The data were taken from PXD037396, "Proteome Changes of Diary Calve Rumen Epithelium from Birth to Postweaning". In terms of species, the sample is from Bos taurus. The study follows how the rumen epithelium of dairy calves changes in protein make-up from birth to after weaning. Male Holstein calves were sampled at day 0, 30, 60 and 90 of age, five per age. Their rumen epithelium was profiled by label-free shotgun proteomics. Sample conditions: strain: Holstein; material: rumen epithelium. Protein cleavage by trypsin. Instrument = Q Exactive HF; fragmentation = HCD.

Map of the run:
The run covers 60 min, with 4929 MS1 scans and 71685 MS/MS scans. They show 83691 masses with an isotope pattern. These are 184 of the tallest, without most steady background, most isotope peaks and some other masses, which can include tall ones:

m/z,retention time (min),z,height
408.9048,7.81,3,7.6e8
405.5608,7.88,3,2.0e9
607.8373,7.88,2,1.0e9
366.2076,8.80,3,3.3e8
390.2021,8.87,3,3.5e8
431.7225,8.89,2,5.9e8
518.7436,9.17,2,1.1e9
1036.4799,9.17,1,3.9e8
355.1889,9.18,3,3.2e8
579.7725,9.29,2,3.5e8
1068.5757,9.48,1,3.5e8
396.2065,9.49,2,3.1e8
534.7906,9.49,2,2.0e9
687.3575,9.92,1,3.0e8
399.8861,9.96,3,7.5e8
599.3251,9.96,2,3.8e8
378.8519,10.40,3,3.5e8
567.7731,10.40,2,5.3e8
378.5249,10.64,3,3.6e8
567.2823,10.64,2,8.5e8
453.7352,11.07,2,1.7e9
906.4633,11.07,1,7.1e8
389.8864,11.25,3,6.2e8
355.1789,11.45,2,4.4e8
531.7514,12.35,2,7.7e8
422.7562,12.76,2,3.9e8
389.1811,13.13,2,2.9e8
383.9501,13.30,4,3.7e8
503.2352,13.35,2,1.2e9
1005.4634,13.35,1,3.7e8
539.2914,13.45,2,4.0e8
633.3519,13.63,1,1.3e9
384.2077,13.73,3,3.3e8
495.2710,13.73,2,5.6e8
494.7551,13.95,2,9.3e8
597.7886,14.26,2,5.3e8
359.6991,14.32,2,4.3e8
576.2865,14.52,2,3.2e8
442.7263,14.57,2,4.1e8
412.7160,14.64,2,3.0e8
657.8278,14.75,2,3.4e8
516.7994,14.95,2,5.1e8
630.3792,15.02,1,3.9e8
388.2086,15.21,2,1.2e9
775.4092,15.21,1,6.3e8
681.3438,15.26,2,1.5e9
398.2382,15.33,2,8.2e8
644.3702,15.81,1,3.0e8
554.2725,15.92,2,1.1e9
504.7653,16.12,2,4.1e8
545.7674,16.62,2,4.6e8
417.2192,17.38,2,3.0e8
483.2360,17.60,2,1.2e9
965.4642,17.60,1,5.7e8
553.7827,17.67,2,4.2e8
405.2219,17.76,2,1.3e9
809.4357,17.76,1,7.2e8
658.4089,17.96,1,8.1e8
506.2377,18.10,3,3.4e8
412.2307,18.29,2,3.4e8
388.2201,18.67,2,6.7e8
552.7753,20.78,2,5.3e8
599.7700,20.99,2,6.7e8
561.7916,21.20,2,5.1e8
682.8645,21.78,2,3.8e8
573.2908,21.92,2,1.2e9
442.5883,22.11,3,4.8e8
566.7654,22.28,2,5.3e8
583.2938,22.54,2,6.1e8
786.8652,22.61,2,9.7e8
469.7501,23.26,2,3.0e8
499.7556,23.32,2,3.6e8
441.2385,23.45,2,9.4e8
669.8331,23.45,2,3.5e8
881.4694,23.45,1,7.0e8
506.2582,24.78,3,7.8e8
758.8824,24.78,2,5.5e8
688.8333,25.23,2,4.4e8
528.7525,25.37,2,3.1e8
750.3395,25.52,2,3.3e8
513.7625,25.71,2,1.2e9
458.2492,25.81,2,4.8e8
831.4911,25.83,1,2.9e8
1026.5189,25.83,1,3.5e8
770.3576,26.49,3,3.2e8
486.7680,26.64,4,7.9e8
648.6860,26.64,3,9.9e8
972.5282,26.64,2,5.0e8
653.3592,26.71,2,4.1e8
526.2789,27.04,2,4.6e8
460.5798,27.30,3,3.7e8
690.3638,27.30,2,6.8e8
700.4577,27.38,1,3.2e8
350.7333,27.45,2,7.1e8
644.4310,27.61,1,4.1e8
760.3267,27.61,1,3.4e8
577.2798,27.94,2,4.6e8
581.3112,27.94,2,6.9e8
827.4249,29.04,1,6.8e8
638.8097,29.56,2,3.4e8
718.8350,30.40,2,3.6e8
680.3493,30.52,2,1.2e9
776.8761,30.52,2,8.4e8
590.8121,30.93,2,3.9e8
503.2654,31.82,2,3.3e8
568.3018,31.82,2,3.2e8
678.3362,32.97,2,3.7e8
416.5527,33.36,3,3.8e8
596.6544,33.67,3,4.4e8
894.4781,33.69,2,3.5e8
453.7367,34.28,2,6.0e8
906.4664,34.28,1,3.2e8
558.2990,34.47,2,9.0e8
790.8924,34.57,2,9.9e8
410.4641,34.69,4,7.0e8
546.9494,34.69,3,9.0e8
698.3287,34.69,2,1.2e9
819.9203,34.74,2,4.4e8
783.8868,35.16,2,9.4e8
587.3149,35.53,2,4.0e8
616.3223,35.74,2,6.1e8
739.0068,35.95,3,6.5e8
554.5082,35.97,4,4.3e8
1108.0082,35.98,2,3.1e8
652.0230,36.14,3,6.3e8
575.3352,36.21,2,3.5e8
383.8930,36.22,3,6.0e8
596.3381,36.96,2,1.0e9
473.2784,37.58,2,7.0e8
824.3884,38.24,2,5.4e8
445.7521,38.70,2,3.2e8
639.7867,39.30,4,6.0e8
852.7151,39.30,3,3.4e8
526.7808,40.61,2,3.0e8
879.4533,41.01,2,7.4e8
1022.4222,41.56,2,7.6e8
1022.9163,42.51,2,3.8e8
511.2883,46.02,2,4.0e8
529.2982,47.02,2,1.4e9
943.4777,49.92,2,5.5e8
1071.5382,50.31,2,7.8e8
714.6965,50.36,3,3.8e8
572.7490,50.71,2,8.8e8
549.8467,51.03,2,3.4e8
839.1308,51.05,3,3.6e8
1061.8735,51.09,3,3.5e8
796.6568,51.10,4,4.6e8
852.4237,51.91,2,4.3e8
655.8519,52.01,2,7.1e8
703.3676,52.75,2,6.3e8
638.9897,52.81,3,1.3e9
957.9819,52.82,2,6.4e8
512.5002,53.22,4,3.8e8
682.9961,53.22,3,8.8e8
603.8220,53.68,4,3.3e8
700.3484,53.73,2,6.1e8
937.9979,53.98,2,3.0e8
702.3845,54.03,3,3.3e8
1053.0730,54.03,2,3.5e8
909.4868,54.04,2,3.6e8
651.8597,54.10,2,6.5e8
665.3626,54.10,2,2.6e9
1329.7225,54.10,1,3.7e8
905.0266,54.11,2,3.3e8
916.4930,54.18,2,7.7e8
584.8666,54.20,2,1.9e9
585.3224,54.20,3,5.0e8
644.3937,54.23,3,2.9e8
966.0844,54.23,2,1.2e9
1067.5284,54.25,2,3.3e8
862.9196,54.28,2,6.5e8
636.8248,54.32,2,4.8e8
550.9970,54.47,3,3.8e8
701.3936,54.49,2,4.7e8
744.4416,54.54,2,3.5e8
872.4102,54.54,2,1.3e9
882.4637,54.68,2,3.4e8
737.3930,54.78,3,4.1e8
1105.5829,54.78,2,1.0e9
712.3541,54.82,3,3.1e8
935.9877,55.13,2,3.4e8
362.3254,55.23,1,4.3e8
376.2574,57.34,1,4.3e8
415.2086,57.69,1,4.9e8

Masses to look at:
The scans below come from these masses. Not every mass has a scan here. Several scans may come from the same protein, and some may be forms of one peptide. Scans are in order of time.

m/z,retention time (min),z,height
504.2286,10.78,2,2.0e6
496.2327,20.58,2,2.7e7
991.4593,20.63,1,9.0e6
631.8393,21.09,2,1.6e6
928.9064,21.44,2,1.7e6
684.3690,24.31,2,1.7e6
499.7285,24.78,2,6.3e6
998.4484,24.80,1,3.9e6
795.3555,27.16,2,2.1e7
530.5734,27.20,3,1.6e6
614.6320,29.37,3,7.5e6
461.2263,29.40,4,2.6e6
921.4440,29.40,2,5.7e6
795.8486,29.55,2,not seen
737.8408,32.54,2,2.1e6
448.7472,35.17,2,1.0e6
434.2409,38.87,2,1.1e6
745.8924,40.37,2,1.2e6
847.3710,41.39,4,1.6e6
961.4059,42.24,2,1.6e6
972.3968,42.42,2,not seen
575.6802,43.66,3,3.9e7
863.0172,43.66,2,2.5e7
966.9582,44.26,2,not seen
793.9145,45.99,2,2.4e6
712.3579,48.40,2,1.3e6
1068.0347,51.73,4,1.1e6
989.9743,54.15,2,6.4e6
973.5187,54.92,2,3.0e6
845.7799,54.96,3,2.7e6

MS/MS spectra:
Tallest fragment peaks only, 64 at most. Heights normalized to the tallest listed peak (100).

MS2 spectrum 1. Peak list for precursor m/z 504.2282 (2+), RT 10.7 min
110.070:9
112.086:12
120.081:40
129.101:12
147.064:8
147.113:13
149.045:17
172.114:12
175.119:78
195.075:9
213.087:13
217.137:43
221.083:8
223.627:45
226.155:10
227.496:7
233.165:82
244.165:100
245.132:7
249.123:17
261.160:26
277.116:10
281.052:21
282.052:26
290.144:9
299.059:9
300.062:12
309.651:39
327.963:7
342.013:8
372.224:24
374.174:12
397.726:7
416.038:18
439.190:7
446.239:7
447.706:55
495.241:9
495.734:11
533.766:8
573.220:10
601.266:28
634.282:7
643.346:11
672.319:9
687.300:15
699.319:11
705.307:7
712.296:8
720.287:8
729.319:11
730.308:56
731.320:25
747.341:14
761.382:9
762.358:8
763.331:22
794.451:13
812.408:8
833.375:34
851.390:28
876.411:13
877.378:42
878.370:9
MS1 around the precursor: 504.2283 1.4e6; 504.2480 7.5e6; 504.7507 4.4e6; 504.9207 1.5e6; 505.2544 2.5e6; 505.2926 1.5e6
First choice: MLEM(ox)DPQK (more likely than not); MLEM(ox)DQPK (less likely)
The peaks leave doubt about the order of one residue pair.
Source protein: Acetyl-CoA acetyltransferase, mitochondrial (ACAT1, Q29RZ0), if the peptide is right
Fragment assignments (first sequence): 129.10 y1-H2O, 147.11 y1, 217.14 a2, 245.13 b2, 372.22 y3, 374.17 b3, 634.28 y5, 763.33 y6, 876.41 y7

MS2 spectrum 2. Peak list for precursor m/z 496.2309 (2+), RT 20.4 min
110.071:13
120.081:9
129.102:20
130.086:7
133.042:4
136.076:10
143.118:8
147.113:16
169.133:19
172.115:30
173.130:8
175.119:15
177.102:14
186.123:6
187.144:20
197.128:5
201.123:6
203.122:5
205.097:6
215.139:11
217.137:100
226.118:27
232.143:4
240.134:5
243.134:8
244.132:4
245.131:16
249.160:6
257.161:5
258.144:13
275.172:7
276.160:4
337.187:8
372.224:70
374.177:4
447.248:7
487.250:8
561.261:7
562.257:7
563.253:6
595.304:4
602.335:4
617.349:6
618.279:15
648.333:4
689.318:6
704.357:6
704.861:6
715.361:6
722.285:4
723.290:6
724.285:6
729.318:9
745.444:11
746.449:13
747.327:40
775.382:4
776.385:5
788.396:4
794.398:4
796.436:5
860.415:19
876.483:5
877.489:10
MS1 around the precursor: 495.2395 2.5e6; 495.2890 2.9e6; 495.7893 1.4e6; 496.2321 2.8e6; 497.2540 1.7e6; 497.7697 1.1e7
First choice: MLEMDPQK (almost certain)
Source protein: Acetyl-CoA acetyltransferase, mitochondrial (ACAT1, Q29RZ0)
Fragment assignments: 129.10 y1-H2O, 130.09 y1-NH3, 147.11 y1, 215.14 int. LE-CO, 217.14 a2, 226.12 int. PQ, 243.13 int. LE, 244.13 y4++, 245.13 b2, 257.16 y2-H2O, 258.14 y2-NH3, 275.17 y2, 372.22 y3, 374.18 b3, 487.25 y4, 729.32 y6-H2O, 747.33 y6, 860.42 y7

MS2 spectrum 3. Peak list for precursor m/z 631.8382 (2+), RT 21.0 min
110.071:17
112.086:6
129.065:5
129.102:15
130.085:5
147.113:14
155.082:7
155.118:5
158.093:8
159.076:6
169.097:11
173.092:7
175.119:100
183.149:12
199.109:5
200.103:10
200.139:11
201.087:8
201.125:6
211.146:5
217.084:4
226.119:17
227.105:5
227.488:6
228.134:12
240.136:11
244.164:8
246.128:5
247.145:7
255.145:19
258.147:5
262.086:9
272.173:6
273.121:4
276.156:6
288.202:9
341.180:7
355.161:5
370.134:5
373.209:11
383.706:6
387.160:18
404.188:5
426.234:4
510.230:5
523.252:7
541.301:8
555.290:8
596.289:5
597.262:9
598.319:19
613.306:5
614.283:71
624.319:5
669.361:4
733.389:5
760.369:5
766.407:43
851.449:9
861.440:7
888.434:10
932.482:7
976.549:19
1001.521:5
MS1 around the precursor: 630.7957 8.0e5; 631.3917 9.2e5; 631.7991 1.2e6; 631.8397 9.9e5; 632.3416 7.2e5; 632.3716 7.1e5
First choice: GAASPLPAPQEPK (almost certain)
Source protein: Protein disulfide-isomerase TMX3 (TMX3, A0AAF6DLF6)
Fragment assignments: 129.07 b2, 129.10 y1-H2O, 130.09 y1-NH3, 147.11 y1, 200.10 b3, 244.16 y2, 355.16 int. PQE, 373.21 y3, 383.71 y7++, 523.25 int. PAPQE, 598.32 y5, 669.36 y6, 766.41 y7, 976.55 y9, 1001.52 b11-H2O

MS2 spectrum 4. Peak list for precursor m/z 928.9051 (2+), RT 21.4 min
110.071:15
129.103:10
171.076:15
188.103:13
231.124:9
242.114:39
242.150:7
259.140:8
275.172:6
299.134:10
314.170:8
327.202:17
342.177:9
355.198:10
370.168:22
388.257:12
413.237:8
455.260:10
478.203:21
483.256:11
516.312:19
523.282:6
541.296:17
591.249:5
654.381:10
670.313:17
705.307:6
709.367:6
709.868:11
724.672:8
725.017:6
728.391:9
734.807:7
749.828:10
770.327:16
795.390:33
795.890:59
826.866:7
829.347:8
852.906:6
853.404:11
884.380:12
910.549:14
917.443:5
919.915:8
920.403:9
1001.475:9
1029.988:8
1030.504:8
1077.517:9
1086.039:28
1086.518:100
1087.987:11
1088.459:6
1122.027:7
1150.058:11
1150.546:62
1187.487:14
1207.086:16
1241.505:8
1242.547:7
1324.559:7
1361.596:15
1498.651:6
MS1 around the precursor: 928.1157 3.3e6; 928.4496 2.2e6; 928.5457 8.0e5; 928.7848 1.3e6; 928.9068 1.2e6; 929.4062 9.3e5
First choice: DDKHGGYEDAVHSGALDA (highly likely)
Source protein: T-complex protein 1 subunit alpha (TCP1, Q32L40)
Fragment assignments: 110.07 imm. H, 478.20 b4-H2O, 670.31 y7, 734.81 b14++, 749.83 y15++, 770.33 b15++, 826.87 b16++, 884.38 b17++, 1187.49 b11, 1324.56 b12, 1361.60 y14, 1498.65 y15

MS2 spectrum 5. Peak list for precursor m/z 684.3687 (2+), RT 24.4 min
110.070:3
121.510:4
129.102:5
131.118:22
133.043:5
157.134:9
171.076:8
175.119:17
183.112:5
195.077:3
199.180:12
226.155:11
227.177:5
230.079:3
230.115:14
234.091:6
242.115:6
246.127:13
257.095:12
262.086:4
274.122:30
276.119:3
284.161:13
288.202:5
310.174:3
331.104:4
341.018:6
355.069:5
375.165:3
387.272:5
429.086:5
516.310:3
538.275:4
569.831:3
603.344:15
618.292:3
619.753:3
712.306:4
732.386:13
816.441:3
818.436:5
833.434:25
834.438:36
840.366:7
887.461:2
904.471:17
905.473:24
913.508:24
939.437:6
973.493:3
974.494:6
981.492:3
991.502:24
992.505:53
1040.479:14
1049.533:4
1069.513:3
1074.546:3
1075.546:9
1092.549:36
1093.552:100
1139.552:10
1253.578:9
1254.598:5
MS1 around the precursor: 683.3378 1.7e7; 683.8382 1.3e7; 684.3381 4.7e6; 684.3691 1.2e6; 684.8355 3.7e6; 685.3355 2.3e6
First choice: DNPKPNVSEVLR (highly likely)
Source protein: Alpha-ketoglutarate dehydrogenase component 4 (KGD4, P82908)
Fragment assignments: 175.12 y1, 230.08 b2, 288.20 y2, 387.27 y3, 516.31 y4, 569.83 y10++, 603.34 y5, 913.51 y8

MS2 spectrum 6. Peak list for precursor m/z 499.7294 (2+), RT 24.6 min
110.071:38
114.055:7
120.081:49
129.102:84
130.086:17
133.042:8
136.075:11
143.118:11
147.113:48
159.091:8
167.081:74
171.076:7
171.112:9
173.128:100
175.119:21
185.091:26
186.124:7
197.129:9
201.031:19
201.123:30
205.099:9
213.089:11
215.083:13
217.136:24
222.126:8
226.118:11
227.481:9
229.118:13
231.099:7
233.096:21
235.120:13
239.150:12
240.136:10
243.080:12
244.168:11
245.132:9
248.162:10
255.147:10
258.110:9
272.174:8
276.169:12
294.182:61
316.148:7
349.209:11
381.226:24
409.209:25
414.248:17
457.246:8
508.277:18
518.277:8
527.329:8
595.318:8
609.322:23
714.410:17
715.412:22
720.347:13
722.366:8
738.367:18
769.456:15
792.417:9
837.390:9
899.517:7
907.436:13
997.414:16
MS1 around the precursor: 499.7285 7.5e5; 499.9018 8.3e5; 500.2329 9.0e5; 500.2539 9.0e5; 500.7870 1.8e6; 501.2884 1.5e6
First choice: EMETVDFK (almost certain)
Source protein: Serpin B5 (SERPINB5, A0A3Q1NF64)
Fragment assignments: 120.08 imm. F, 129.10 y1-H2O, 130.09 y1-NH3, 147.11 y1, 233.10 a2, 243.08 b2-H2O, 276.17 y2-H2O, 294.18 y2, 316.15 int. TVD, 409.21 y3, 508.28 y4, 609.32 y5, 738.37 y6

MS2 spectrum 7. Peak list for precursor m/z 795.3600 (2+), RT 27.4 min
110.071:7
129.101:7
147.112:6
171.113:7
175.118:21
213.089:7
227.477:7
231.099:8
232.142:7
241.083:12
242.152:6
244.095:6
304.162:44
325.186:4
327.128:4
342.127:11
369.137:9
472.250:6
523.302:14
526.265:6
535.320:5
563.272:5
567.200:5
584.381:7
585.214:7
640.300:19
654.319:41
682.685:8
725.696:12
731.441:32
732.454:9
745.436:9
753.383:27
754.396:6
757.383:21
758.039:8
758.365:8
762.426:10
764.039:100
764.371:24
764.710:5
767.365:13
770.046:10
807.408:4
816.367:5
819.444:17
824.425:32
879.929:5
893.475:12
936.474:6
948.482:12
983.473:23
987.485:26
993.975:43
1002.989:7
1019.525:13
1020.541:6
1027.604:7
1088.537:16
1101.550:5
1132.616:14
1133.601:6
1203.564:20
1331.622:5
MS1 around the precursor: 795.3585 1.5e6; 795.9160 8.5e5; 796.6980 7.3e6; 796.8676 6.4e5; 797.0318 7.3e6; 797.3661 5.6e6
First choice: EEQDTYALNSYTR (almost certain)
Source protein: Acetyl-CoA acetyltransferase, mitochondrial (ACAT1, Q29RZ0)
Fragment assignments: 175.12 y1, 231.10 a2, 241.08 b2-H2O, 369.14 b3-H2O, 526.27 y4, 585.21 b5-H2O, 640.30 y5, 753.38 y6, 807.41 y7-NH3, 824.43 y7, 987.49 y8, 1088.54 y9, 1203.56 y10, 1331.62 y11

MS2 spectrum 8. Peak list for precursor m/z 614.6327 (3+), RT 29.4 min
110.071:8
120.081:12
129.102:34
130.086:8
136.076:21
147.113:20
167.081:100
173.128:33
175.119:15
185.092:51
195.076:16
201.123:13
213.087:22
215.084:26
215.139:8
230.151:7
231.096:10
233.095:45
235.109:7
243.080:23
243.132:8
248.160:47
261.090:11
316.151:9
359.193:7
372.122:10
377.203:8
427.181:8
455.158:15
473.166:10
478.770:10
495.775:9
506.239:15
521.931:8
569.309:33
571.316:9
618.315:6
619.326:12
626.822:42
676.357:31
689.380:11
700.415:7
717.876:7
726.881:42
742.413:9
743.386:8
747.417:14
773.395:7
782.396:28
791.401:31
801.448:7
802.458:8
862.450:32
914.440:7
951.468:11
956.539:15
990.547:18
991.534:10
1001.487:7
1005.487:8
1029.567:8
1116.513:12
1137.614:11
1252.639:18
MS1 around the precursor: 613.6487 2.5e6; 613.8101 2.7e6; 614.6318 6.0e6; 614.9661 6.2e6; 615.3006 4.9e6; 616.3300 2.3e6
Relative to scan 6, this peptide measures about 843.43 Da heavier. The peaks in common include that scan's y1. Shifted by that mass: that scan's y2 to 1137.61 (y9 here), y3 to 1252.64 (y10 here).
First choice: EMETVDFKDKLEETK (almost certain)
Source protein: Serpin B5 (SERPINB5, A0A3Q1NF64)
Fragment assignments: 120.08 imm. F, 129.10 y1-H2O, 130.09 y1-NH3, 147.11 y1, 173.13 int. TV-CO, 201.12 int. TV, 213.09 int. ET-H2O, 215.14 int. LE-CO, 230.15 y2-H2O, 231.10 int. ET, 233.10 a2, 243.08 b2-H2O, 243.13 int. LE, 248.16 y2, 261.09 b2, 316.15 int. TVD, 359.19 y3-H2O, 372.12 b3-H2O, 377.20 y3, 473.17 b4-H2O, 495.78 y8++, 506.24 y4, 569.31 y9++, 618.32 y10-NH3++, 619.33 y5, 626.82 y10++, 676.36 y11++, 717.88 y12-H2O++, 726.88 y12++, 747.42 y6, 782.40 y13-H2O++, 791.40 y13++, 862.45 y7, 990.55 y8, 1137.61 y9, 1252.64 y10

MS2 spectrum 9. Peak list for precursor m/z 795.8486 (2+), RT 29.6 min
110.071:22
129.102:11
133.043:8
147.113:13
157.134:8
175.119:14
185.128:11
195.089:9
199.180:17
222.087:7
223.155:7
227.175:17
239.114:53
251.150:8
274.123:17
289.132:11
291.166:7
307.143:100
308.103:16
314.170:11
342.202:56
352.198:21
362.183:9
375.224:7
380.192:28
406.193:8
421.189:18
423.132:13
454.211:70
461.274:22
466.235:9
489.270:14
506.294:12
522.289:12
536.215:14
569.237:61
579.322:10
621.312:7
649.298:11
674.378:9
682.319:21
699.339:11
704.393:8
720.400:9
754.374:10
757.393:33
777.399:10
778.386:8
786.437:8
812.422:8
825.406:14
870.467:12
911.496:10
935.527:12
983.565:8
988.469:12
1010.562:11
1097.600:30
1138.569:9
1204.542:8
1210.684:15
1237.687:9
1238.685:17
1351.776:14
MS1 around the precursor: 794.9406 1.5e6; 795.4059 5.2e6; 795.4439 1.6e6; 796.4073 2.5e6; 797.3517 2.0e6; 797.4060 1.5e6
Against scan 7, the neutral mass is about 0.98 Da heavier. The peaks in common include scan 7's y1. Moved by the same mass: that scan's y6 to 754.37, y7 to 825.41, y8 to 988.47, y10 to 1204.54.
First choice: EEQDTYALN(deam)SYTR (more likely than not)
Source protein: Acetyl-CoA acetyltransferase, mitochondrial (ACAT1, Q29RZ0), if the peptide is right
Fragment assignments: 175.12 y1, 754.37 y6, 825.41 y7, 988.47 y8, 1204.54 y10

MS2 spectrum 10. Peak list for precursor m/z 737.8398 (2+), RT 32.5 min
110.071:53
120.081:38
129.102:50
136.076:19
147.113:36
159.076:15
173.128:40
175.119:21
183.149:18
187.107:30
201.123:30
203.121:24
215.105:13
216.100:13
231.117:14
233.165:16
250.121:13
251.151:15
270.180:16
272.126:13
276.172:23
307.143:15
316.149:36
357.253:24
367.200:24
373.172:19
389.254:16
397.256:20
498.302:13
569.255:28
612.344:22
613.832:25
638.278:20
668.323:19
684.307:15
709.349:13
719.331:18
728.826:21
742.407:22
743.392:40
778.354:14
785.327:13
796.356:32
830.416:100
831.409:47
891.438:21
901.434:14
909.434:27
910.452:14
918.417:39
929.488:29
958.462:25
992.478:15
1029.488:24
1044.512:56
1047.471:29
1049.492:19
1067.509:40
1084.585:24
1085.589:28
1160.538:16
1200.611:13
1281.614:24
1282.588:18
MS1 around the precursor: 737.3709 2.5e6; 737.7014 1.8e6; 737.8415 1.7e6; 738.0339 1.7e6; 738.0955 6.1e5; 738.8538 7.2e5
First choice: QGELESYVSDGYK (highly likely)
Source protein: BAR/IMD domain-containing adapter protein 2 (BAIAP2, Q5EAD0)
Fragment assignments: 129.10 y1-H2O, 136.08 imm. Y, 147.11 y1, 367.20 y3, 569.26 y5, 668.32 y6, 728.83 precursor-H2O++, 918.42 y8, 1047.47 y9, 1160.54 y10

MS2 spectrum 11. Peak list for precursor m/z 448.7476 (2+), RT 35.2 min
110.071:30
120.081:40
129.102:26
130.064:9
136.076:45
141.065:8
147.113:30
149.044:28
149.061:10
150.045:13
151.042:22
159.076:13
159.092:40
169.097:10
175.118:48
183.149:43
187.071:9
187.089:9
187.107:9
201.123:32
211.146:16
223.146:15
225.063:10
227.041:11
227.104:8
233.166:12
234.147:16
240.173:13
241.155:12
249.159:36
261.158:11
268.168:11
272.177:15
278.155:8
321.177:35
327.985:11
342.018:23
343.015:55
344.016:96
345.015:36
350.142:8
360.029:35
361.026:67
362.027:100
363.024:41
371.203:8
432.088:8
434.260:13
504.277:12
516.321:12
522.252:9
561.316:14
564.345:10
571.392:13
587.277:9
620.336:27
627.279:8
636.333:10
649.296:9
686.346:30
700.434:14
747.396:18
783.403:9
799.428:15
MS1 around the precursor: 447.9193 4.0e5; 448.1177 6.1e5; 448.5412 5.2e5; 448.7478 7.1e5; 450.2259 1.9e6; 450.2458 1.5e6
First choice: LYWISSK (almost certain)
Source protein: Prolow-density lipoprotein receptor-related protein 1 (LRP1, E1BGJ0)
Fragment assignments: 129.10 y1-H2O, 136.08 imm. Y, 147.11 y1, 159.09 imm. W, 234.15 y2, 249.16 a2, 321.18 y3, 434.26 y4, 620.34 y5, 783.40 y6

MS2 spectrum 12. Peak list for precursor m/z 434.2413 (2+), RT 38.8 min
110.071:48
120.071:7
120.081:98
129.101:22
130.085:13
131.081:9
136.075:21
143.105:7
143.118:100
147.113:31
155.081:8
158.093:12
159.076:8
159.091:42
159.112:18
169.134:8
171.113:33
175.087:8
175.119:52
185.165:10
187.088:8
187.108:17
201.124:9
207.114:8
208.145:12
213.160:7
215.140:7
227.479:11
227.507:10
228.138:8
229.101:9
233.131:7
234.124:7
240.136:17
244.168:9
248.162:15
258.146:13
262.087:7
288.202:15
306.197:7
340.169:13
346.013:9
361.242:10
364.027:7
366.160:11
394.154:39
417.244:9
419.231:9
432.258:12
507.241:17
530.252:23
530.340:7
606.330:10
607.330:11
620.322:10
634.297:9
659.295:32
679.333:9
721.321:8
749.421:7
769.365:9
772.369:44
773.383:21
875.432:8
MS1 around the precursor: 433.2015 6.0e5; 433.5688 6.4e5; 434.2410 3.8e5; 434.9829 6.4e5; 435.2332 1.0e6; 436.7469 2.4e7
First choice: C(pyrocam)LHILTK (more likely than not)
Source protein: Coatomer subunit gamma-2 (COPG2, A2VE21), if the peptide is right
Fragment assignments: 110.07 imm. H, 129.10 y1-H2O, 130.09 y1-NH3, 147.11 y1, 229.10 a2, 248.16 y2, 306.20 y5++, 361.24 y3, 366.16 a3, 394.15 b3, 507.24 b4, 620.32 b5

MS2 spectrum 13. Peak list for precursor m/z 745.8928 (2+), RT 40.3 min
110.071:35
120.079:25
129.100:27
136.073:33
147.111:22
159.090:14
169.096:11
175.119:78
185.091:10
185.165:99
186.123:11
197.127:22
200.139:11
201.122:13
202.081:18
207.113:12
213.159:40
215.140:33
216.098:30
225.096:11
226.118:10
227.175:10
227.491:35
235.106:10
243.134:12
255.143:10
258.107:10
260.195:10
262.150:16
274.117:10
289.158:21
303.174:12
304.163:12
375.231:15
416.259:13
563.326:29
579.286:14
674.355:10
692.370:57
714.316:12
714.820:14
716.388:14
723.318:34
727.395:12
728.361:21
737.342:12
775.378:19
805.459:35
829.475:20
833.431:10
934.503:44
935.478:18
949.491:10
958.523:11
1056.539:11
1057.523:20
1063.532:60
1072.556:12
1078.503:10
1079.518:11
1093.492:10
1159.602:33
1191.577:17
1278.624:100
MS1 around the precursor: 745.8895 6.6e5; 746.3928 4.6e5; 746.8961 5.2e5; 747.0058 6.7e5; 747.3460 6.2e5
First choice: LVSQEEIEFIQR (almost certain)
Source protein: Alpha-ketoglutarate dehydrogenase component 4 (KGD4, P82908)
Fragment assignments: 120.08 imm. F, 175.12 y1, 185.17 a2, 213.16 b2, 215.14 int. EI-CO, 216.10 int. SQ, 243.13 int. EI, 258.11 int. QE, 303.17 y2, 416.26 y3, 563.33 y4, 674.36 y5-H2O, 692.37 y5, 805.46 y6, 934.50 y7, 1057.52 b9-H2O, 1063.53 y8, 1191.58 y9, 1278.62 y10
Likely also present: SGGMSNELNNIISR [z=2] - 202.08 b3, 262.15 y2, 375.23 y3, 958.52 y8, 1159.60 y10

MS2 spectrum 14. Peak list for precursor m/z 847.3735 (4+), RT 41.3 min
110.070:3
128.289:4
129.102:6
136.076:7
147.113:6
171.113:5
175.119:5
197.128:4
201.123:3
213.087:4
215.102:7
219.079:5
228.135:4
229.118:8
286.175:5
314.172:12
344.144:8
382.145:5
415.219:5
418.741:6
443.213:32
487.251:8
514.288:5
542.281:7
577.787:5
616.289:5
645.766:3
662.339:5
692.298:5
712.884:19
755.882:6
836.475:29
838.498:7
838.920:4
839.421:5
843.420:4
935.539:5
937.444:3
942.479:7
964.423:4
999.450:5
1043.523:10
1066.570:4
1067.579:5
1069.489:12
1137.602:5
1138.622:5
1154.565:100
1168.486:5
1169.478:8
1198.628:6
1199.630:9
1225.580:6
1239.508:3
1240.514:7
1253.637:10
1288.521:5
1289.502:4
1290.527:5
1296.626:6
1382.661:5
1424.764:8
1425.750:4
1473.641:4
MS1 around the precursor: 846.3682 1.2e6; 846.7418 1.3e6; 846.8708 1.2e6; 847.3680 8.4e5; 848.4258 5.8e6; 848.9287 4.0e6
First choice: INQTDTKPVQM(ox)MNMEATFC(cam)MGHIDGVNC(cam)K (less likely); INQTDTKPVQMM(ox)NMEATFC(cam)MGHIDGVNC(cam)K (less likely); INQTDTKPVQMMNM(ox)EATFC(cam)MGHIDGVNC(cam)K (less likely)
The site of the modification is ambiguous.
Source protein: Serpin B5 (SERPINB5, A0A3Q1NF64), if the peptide is right
Fragment assignments (first sequence): 110.07 imm. H, 129.10 y1-H2O, 147.11 y1, 228.14 b2, 645.77 y11++, 692.30 y6, 999.45 y9, 1290.53 y11

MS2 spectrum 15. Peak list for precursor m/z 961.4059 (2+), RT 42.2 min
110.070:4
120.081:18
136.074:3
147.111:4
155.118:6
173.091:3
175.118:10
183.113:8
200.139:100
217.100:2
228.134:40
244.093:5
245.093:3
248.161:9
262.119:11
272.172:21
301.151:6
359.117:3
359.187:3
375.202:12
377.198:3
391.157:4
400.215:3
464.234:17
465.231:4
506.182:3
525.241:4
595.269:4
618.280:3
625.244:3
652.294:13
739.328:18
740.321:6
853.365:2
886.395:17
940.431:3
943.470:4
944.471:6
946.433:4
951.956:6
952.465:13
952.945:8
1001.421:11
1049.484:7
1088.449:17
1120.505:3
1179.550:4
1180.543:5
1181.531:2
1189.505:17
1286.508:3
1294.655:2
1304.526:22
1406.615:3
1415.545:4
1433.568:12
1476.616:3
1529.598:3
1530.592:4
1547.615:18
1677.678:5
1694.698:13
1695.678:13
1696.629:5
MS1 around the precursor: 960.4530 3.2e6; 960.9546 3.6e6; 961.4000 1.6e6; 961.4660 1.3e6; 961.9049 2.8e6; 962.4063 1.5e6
First choice: NIFNEDTSDFSGMSETK (almost certain)
Source protein: Serpin B5 (SERPINB5, A0A3Q1NF64)
Fragment assignments: 120.08 imm. F, 147.11 y1, 200.14 a2, 228.13 b2, 244.09 int. NE, 248.16 y2, 262.12 int. FN, 359.12 int. NED, 359.19 y3-H2O, 375.20 b3, 377.20 y3, 464.23 y4, 595.27 y5, 618.28 b5, 652.29 y6, 739.33 y7, 886.40 y8, 1001.42 y9, 1088.45 y10, 1189.51 y11, 1286.51 y12-H2O, 1304.53 y12, 1415.55 y13-H2O, 1433.57 y13, 1529.60 y14-H2O, 1530.59 y14-NH3, 1547.62 y14, 1677.68 y15-NH3, 1694.70 y15

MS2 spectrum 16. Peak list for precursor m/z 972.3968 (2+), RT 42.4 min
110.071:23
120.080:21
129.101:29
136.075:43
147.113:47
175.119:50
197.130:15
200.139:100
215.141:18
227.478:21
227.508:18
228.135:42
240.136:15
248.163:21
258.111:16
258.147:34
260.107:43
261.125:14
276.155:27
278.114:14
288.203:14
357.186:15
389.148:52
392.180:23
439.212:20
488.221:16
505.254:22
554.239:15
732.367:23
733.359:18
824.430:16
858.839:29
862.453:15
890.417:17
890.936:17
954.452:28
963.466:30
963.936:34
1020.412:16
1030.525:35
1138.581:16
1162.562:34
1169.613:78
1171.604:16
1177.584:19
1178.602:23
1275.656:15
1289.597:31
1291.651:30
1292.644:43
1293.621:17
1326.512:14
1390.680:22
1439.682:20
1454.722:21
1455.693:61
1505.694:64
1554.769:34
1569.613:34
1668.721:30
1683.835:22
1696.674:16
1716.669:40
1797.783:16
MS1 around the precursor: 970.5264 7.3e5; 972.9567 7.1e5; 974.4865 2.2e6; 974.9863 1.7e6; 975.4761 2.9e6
First choice: NIFNEDTSDFSGMSETK plus a sodium ion in place of a proton (+21.982 Da), site not determined (about even)
Source protein: Serpin B5 (SERPINB5, A0A3Q1NF64), if the peptide is right
Fragment assignments: 120.08 imm. F, 129.10 y1-H2O, 147.11 y1, 200.14 a2, 228.14 b2, 248.16 y2, 858.84 y15++, 1326.51 y12, 1569.61 y14, 1716.67 y15

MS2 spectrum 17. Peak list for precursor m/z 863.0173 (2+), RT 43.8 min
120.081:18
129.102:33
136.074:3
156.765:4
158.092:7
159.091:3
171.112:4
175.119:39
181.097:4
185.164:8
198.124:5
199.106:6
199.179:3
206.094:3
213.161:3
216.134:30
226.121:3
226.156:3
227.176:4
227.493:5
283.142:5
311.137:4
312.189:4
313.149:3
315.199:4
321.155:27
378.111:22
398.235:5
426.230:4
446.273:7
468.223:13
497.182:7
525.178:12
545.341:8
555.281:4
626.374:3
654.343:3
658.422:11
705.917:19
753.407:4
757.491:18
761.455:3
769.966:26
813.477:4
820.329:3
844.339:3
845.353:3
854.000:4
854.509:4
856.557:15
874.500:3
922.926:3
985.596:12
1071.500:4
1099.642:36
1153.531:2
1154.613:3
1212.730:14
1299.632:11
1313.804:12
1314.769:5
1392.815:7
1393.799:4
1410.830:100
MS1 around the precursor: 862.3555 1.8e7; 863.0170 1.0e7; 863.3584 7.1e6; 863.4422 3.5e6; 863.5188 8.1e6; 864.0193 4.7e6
First choice: VSKPTLNEVVIVSAIR (almost certain)
Source protein: Acetyl-CoA acetyltransferase, mitochondrial (ACAT1, Q29RZ0)
Fragment assignments: 158.09 y1-NH3, 171.11 int. PT-CO, 175.12 y1, 181.10 int. PT-H2O, 185.16 int. VI-CO, 198.12 int. SK-H2O, 199.11 int. PT, 213.16 int. VI, 216.13 int. SK, 226.16 int. KP, 312.19 int. PTL, 315.20 b3, 426.23 b8-H2O++, 446.27 y4, 545.34 y5, 654.34 int. PTLNEV, 658.42 y6, 705.92 y13++, 757.49 y7, 761.46 y14-NH3++, 769.97 y14++, 813.48 y15++, 854.00 precursor-H2O++, 854.51 precursor-NH3++, 856.56 y8, 985.60 y9, 1099.64 y10, 1212.73 y11, 1392.82 y13-H2O, 1393.80 y13-NH3, 1410.83 y13

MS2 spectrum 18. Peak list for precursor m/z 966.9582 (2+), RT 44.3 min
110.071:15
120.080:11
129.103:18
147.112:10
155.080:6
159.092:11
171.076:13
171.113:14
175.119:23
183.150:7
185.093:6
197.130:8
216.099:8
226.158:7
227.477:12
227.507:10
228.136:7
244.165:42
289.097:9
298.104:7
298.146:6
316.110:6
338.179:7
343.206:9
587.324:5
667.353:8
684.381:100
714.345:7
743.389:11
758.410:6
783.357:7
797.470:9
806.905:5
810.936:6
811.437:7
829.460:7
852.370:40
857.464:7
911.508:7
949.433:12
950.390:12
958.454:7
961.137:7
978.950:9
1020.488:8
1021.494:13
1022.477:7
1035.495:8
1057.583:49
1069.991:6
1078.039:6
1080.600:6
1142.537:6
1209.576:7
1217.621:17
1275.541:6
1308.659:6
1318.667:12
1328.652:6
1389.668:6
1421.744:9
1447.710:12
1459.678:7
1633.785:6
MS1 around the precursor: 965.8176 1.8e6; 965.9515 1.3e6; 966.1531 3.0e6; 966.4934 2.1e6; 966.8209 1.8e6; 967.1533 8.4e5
First choice: VAEGEETC(cam)PYLPPFPAR (almost certain)
Source protein: Large ribosomal subunit protein mL38 (MRPL38, Q3ZBF3)
Fragment assignments: 120.08 imm. F, 171.11 b2, 175.12 y1, 343.21 y3, 587.32 y5, 667.35 y6-NH3, 684.38 y6, 797.47 y7, 958.45 precursor-NH3++, 1057.58 y9, 1217.62 y10, 1318.67 y11, 1447.71 y12, 1633.79 y14

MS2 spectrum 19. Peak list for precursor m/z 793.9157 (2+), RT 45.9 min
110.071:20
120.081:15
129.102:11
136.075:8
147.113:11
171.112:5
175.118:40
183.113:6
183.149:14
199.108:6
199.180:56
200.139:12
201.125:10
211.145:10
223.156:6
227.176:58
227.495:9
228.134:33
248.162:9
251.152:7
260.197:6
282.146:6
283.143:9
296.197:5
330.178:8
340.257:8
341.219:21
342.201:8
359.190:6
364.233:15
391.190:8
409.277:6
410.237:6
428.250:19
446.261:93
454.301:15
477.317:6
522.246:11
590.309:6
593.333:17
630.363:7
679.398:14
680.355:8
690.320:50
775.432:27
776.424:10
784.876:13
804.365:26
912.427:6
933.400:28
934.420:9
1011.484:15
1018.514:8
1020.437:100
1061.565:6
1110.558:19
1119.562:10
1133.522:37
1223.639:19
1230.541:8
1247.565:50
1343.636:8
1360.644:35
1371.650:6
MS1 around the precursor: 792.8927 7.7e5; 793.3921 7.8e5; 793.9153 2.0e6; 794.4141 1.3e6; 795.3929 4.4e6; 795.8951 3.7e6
First choice: LLLNLSENPAMTDR (almost certain)
Source protein: Armadillo repeat containing 10 (ARMC10, A0ABI0NM64)
Fragment assignments: 175.12 y1, 199.18 a2, 200.14 int. LN-CO, 227.18 b2, 228.13 int. LN, 340.26 b3, 341.22 int. LLN, 391.19 y3, 428.25 int. LNLS, 454.30 b4, 690.32 y6, 804.37 y7, 933.40 y8, 1020.44 y9, 1133.52 y10, 1230.54 y11-NH3, 1247.57 y11, 1360.64 y12

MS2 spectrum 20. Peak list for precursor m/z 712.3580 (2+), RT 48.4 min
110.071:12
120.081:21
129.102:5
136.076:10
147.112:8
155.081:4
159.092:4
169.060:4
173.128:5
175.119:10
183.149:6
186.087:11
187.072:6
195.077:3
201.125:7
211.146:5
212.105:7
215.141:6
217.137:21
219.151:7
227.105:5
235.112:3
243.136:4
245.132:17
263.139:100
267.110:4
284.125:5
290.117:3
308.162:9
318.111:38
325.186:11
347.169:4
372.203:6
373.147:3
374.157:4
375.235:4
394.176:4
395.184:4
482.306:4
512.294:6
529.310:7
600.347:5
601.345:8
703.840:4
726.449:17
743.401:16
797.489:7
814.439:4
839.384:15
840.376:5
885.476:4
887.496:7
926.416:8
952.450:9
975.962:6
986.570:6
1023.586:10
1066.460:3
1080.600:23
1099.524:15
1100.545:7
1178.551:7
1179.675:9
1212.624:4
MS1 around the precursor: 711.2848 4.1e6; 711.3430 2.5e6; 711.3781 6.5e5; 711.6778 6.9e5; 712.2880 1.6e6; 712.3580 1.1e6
First choice: NPLFITEEDAFK (highly likely)
Source protein: Switch-associated protein 70 (SWAP70, P0C1G6)
Fragment assignments: 120.08 imm. F, 129.10 y1-H2O, 147.11 y1, 195.08 b2-NH3, 212.11 b2, 308.16 b3-NH3, 325.19 b3, 703.84 precursor-NH3++, 839.38 y7, 952.45 y8, 1099.52 y9, 1212.62 y10

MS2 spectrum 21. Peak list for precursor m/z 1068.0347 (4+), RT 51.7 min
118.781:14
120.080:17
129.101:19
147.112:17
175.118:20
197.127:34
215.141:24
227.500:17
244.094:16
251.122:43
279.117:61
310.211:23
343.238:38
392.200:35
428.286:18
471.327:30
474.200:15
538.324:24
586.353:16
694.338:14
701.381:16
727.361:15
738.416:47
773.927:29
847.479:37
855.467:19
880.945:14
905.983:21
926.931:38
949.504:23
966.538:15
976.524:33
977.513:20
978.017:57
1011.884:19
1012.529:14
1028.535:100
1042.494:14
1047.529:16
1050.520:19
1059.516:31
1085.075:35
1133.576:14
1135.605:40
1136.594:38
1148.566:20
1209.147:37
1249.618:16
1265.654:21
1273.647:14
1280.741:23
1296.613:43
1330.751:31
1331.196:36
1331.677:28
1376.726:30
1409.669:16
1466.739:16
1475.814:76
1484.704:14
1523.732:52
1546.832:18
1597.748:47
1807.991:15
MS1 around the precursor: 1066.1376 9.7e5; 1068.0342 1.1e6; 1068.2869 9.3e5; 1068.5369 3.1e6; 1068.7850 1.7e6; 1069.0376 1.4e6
First choice: MFILDKVEGDTC(cam)SLNEFTITGSTYAPIGEIHKDDKPVK (almost certain)
Source protein: Calcium-transporting ATPase (ATP2A2, A0AAA9T933)
Fragment assignments: 120.08 imm. F, 129.10 y1-H2O, 147.11 y1, 197.13 int. PV, 215.14 int. TI, 244.09 int. NE, 251.12 a2, 279.12 b2, 343.24 y3, 392.20 b3, 471.33 y4, 586.35 y5, 701.38 y6, 738.42 y13++, 773.93 y14++, 847.48 b7, 855.47 y15++, 905.98 y16++, 926.93 b16++, 949.50 y17++, 966.54 y8, 976.52 b8, 978.02 y18++, 1028.54 y19++, 1085.08 y20++, 1135.61 y21++, 1148.57 b10, 1209.15 y22++, 1249.62 b11, 1273.65 y23++, 1409.67 b12, 1475.81 y13, 1546.83 y14

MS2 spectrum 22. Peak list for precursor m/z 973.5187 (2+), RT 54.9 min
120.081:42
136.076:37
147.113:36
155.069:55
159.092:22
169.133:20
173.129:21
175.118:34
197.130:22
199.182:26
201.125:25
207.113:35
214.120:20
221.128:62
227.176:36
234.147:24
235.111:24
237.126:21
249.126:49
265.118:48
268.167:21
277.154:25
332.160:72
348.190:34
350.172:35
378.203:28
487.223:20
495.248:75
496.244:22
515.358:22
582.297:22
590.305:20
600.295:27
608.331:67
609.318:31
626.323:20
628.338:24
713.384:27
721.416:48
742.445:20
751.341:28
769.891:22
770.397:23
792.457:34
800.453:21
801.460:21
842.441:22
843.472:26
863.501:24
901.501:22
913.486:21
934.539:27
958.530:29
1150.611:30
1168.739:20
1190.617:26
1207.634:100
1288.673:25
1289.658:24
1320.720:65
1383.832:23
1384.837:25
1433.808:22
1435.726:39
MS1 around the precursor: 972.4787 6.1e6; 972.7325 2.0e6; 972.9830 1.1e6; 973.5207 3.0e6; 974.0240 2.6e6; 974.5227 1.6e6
First choice: TFTYLLGSEAAALLFNSK (almost certain)
Source protein: Lanosterol 14-alpha demethylase (CYP51A1, Q4PJW3)
Fragment assignments: 120.08 imm. F, 136.08 imm. Y, 147.11 y1, 199.18 int. LL-CO, 214.12 int. AAA, 221.13 a2, 227.18 int. LL, 234.15 y2, 237.13 int. TY-CO, 249.13 b2, 265.12 int. TY, 277.15 int. YL, 332.16 b3-H2O, 348.19 y3, 350.17 b3, 378.20 int. TYL, 495.25 y4, 608.33 y5, 626.32 b5, 721.42 y6, 792.46 y7, 863.50 y8, 934.54 y9, 1150.61 y11, 1190.62 y12-NH3, 1207.63 y12, 1320.72 y13, 1433.81 y14

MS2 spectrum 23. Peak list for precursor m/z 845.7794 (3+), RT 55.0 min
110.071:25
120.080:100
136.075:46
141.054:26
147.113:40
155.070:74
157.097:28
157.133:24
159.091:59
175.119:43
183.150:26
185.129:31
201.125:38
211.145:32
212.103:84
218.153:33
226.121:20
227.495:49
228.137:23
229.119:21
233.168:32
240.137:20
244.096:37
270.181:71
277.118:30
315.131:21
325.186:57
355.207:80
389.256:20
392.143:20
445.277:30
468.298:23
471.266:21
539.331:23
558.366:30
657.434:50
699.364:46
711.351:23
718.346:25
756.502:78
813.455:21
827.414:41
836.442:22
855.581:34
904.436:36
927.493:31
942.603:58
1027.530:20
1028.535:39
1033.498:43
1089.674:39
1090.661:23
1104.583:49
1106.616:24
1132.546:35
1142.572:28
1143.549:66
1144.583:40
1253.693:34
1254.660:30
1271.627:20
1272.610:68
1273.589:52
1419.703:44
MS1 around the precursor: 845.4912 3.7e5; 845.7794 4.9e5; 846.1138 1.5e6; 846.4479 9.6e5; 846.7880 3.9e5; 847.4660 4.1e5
First choice: KEDITMWEVNEAFSVVVLANIK (almost certain)
Source protein: Acetyl-CoA acetyltransferase, mitochondrial (ACAT1, Q29RZ0)
Fragment assignments: 120.08 imm. F, 147.11 y1, 159.09 imm. W, 240.14 b2-H2O, 315.13 int. NEA, 445.28 y4, 558.37 y5, 657.43 y6, 718.35 b6, 756.50 y7, 855.58 y8, 904.44 b7, 942.60 y9, 1089.67 y10, 1132.55 b9

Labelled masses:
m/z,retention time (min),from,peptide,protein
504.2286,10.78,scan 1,MLEM(ox)DPQK (uncertain),"ACAT1, if the peptide is right"
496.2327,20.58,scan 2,MLEMDPQK,ACAT1
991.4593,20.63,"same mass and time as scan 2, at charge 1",MLEMDPQK,ACAT1
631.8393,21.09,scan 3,GAASPLPAPQEPK,TMX3
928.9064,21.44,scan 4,DDKHGGYEDAVHSGALDA,TCP1
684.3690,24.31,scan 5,DNPKPNVSEVLR,KGD4
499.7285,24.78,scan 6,EMETVDFK,SERPINB5
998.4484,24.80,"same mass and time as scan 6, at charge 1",EMETVDFK,SERPINB5
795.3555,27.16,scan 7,EEQDTYALNSYTR,ACAT1
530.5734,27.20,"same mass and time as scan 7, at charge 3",EEQDTYALNSYTR,ACAT1
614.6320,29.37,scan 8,EMETVDFKDKLEETK,SERPINB5
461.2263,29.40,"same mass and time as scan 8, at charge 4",EMETVDFKDKLEETK,SERPINB5
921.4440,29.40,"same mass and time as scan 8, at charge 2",EMETVDFKDKLEETK,SERPINB5
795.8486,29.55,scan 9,EEQDTYALN(deam)SYTR (uncertain),"ACAT1, if the peptide is right"
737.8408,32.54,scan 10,QGELESYVSDGYK,BAIAP2
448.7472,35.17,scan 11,LYWISSK,LRP1
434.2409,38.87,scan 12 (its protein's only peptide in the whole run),C(pyrocam)LHILTK (uncertain),"COPG2, if the peptide is right (rests on one peptide)"
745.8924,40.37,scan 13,LVSQEEIEFIQR,KGD4
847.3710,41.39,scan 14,INQTDTKPVQM(ox)MNMEATFC(cam)MGHIDGVNC(cam)K (only a guess),"SERPINB5, if the peptide is right"
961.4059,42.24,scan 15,NIFNEDTSDFSGMSETK,SERPINB5
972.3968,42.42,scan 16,NIFNEDTSDFSGMSETK + a sodium ion in place of a proton (+21.982 Da) (site open) (only a guess),"SERPINB5, if the peptide is right"
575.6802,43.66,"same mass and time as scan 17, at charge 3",VSKPTLNEVVIVSAIR,ACAT1
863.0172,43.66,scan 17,VSKPTLNEVVIVSAIR,ACAT1
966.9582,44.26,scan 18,VAEGEETC(cam)PYLPPFPAR,MRPL38
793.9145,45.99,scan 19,LLLNLSENPAMTDR,ARMC10
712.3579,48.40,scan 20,NPLFITEEDAFK,SWAP70
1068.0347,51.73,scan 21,MFILDKVEGDTC(cam)SLNEFTITGSTYAPIGEIHKDDKPVK,ATP2A2
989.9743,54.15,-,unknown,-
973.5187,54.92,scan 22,TFTYLLGSEAAALLFNSK,CYP51A1
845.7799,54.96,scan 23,KEDITMWEVNEAFSVVVLANIK,ACAT1

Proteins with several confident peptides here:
- Scans 2, 7, 17 and 23: 4 peptides of Acetyl-CoA acetyltransferase, mitochondrial (ACAT1, Q29RZ0). These scans cover residues 29-44, 204-216 and 339-368 of its 422 residues. Scans 1 and 9 may belong here too.
- Scans 5 and 13: 2 peptides of Alpha-ketoglutarate dehydrogenase component 4 (KGD4, P82908). These scans cover residues 30-41 and 88-99 of its 103 residues.
- Scans 6, 8 and 15: 3 peptides of Serpin B5 (SERPINB5, A0A3Q1NF64). These scans cover residues 159-173 and 339-355 of its 419 residues. Scans 14 and 16 may belong here too.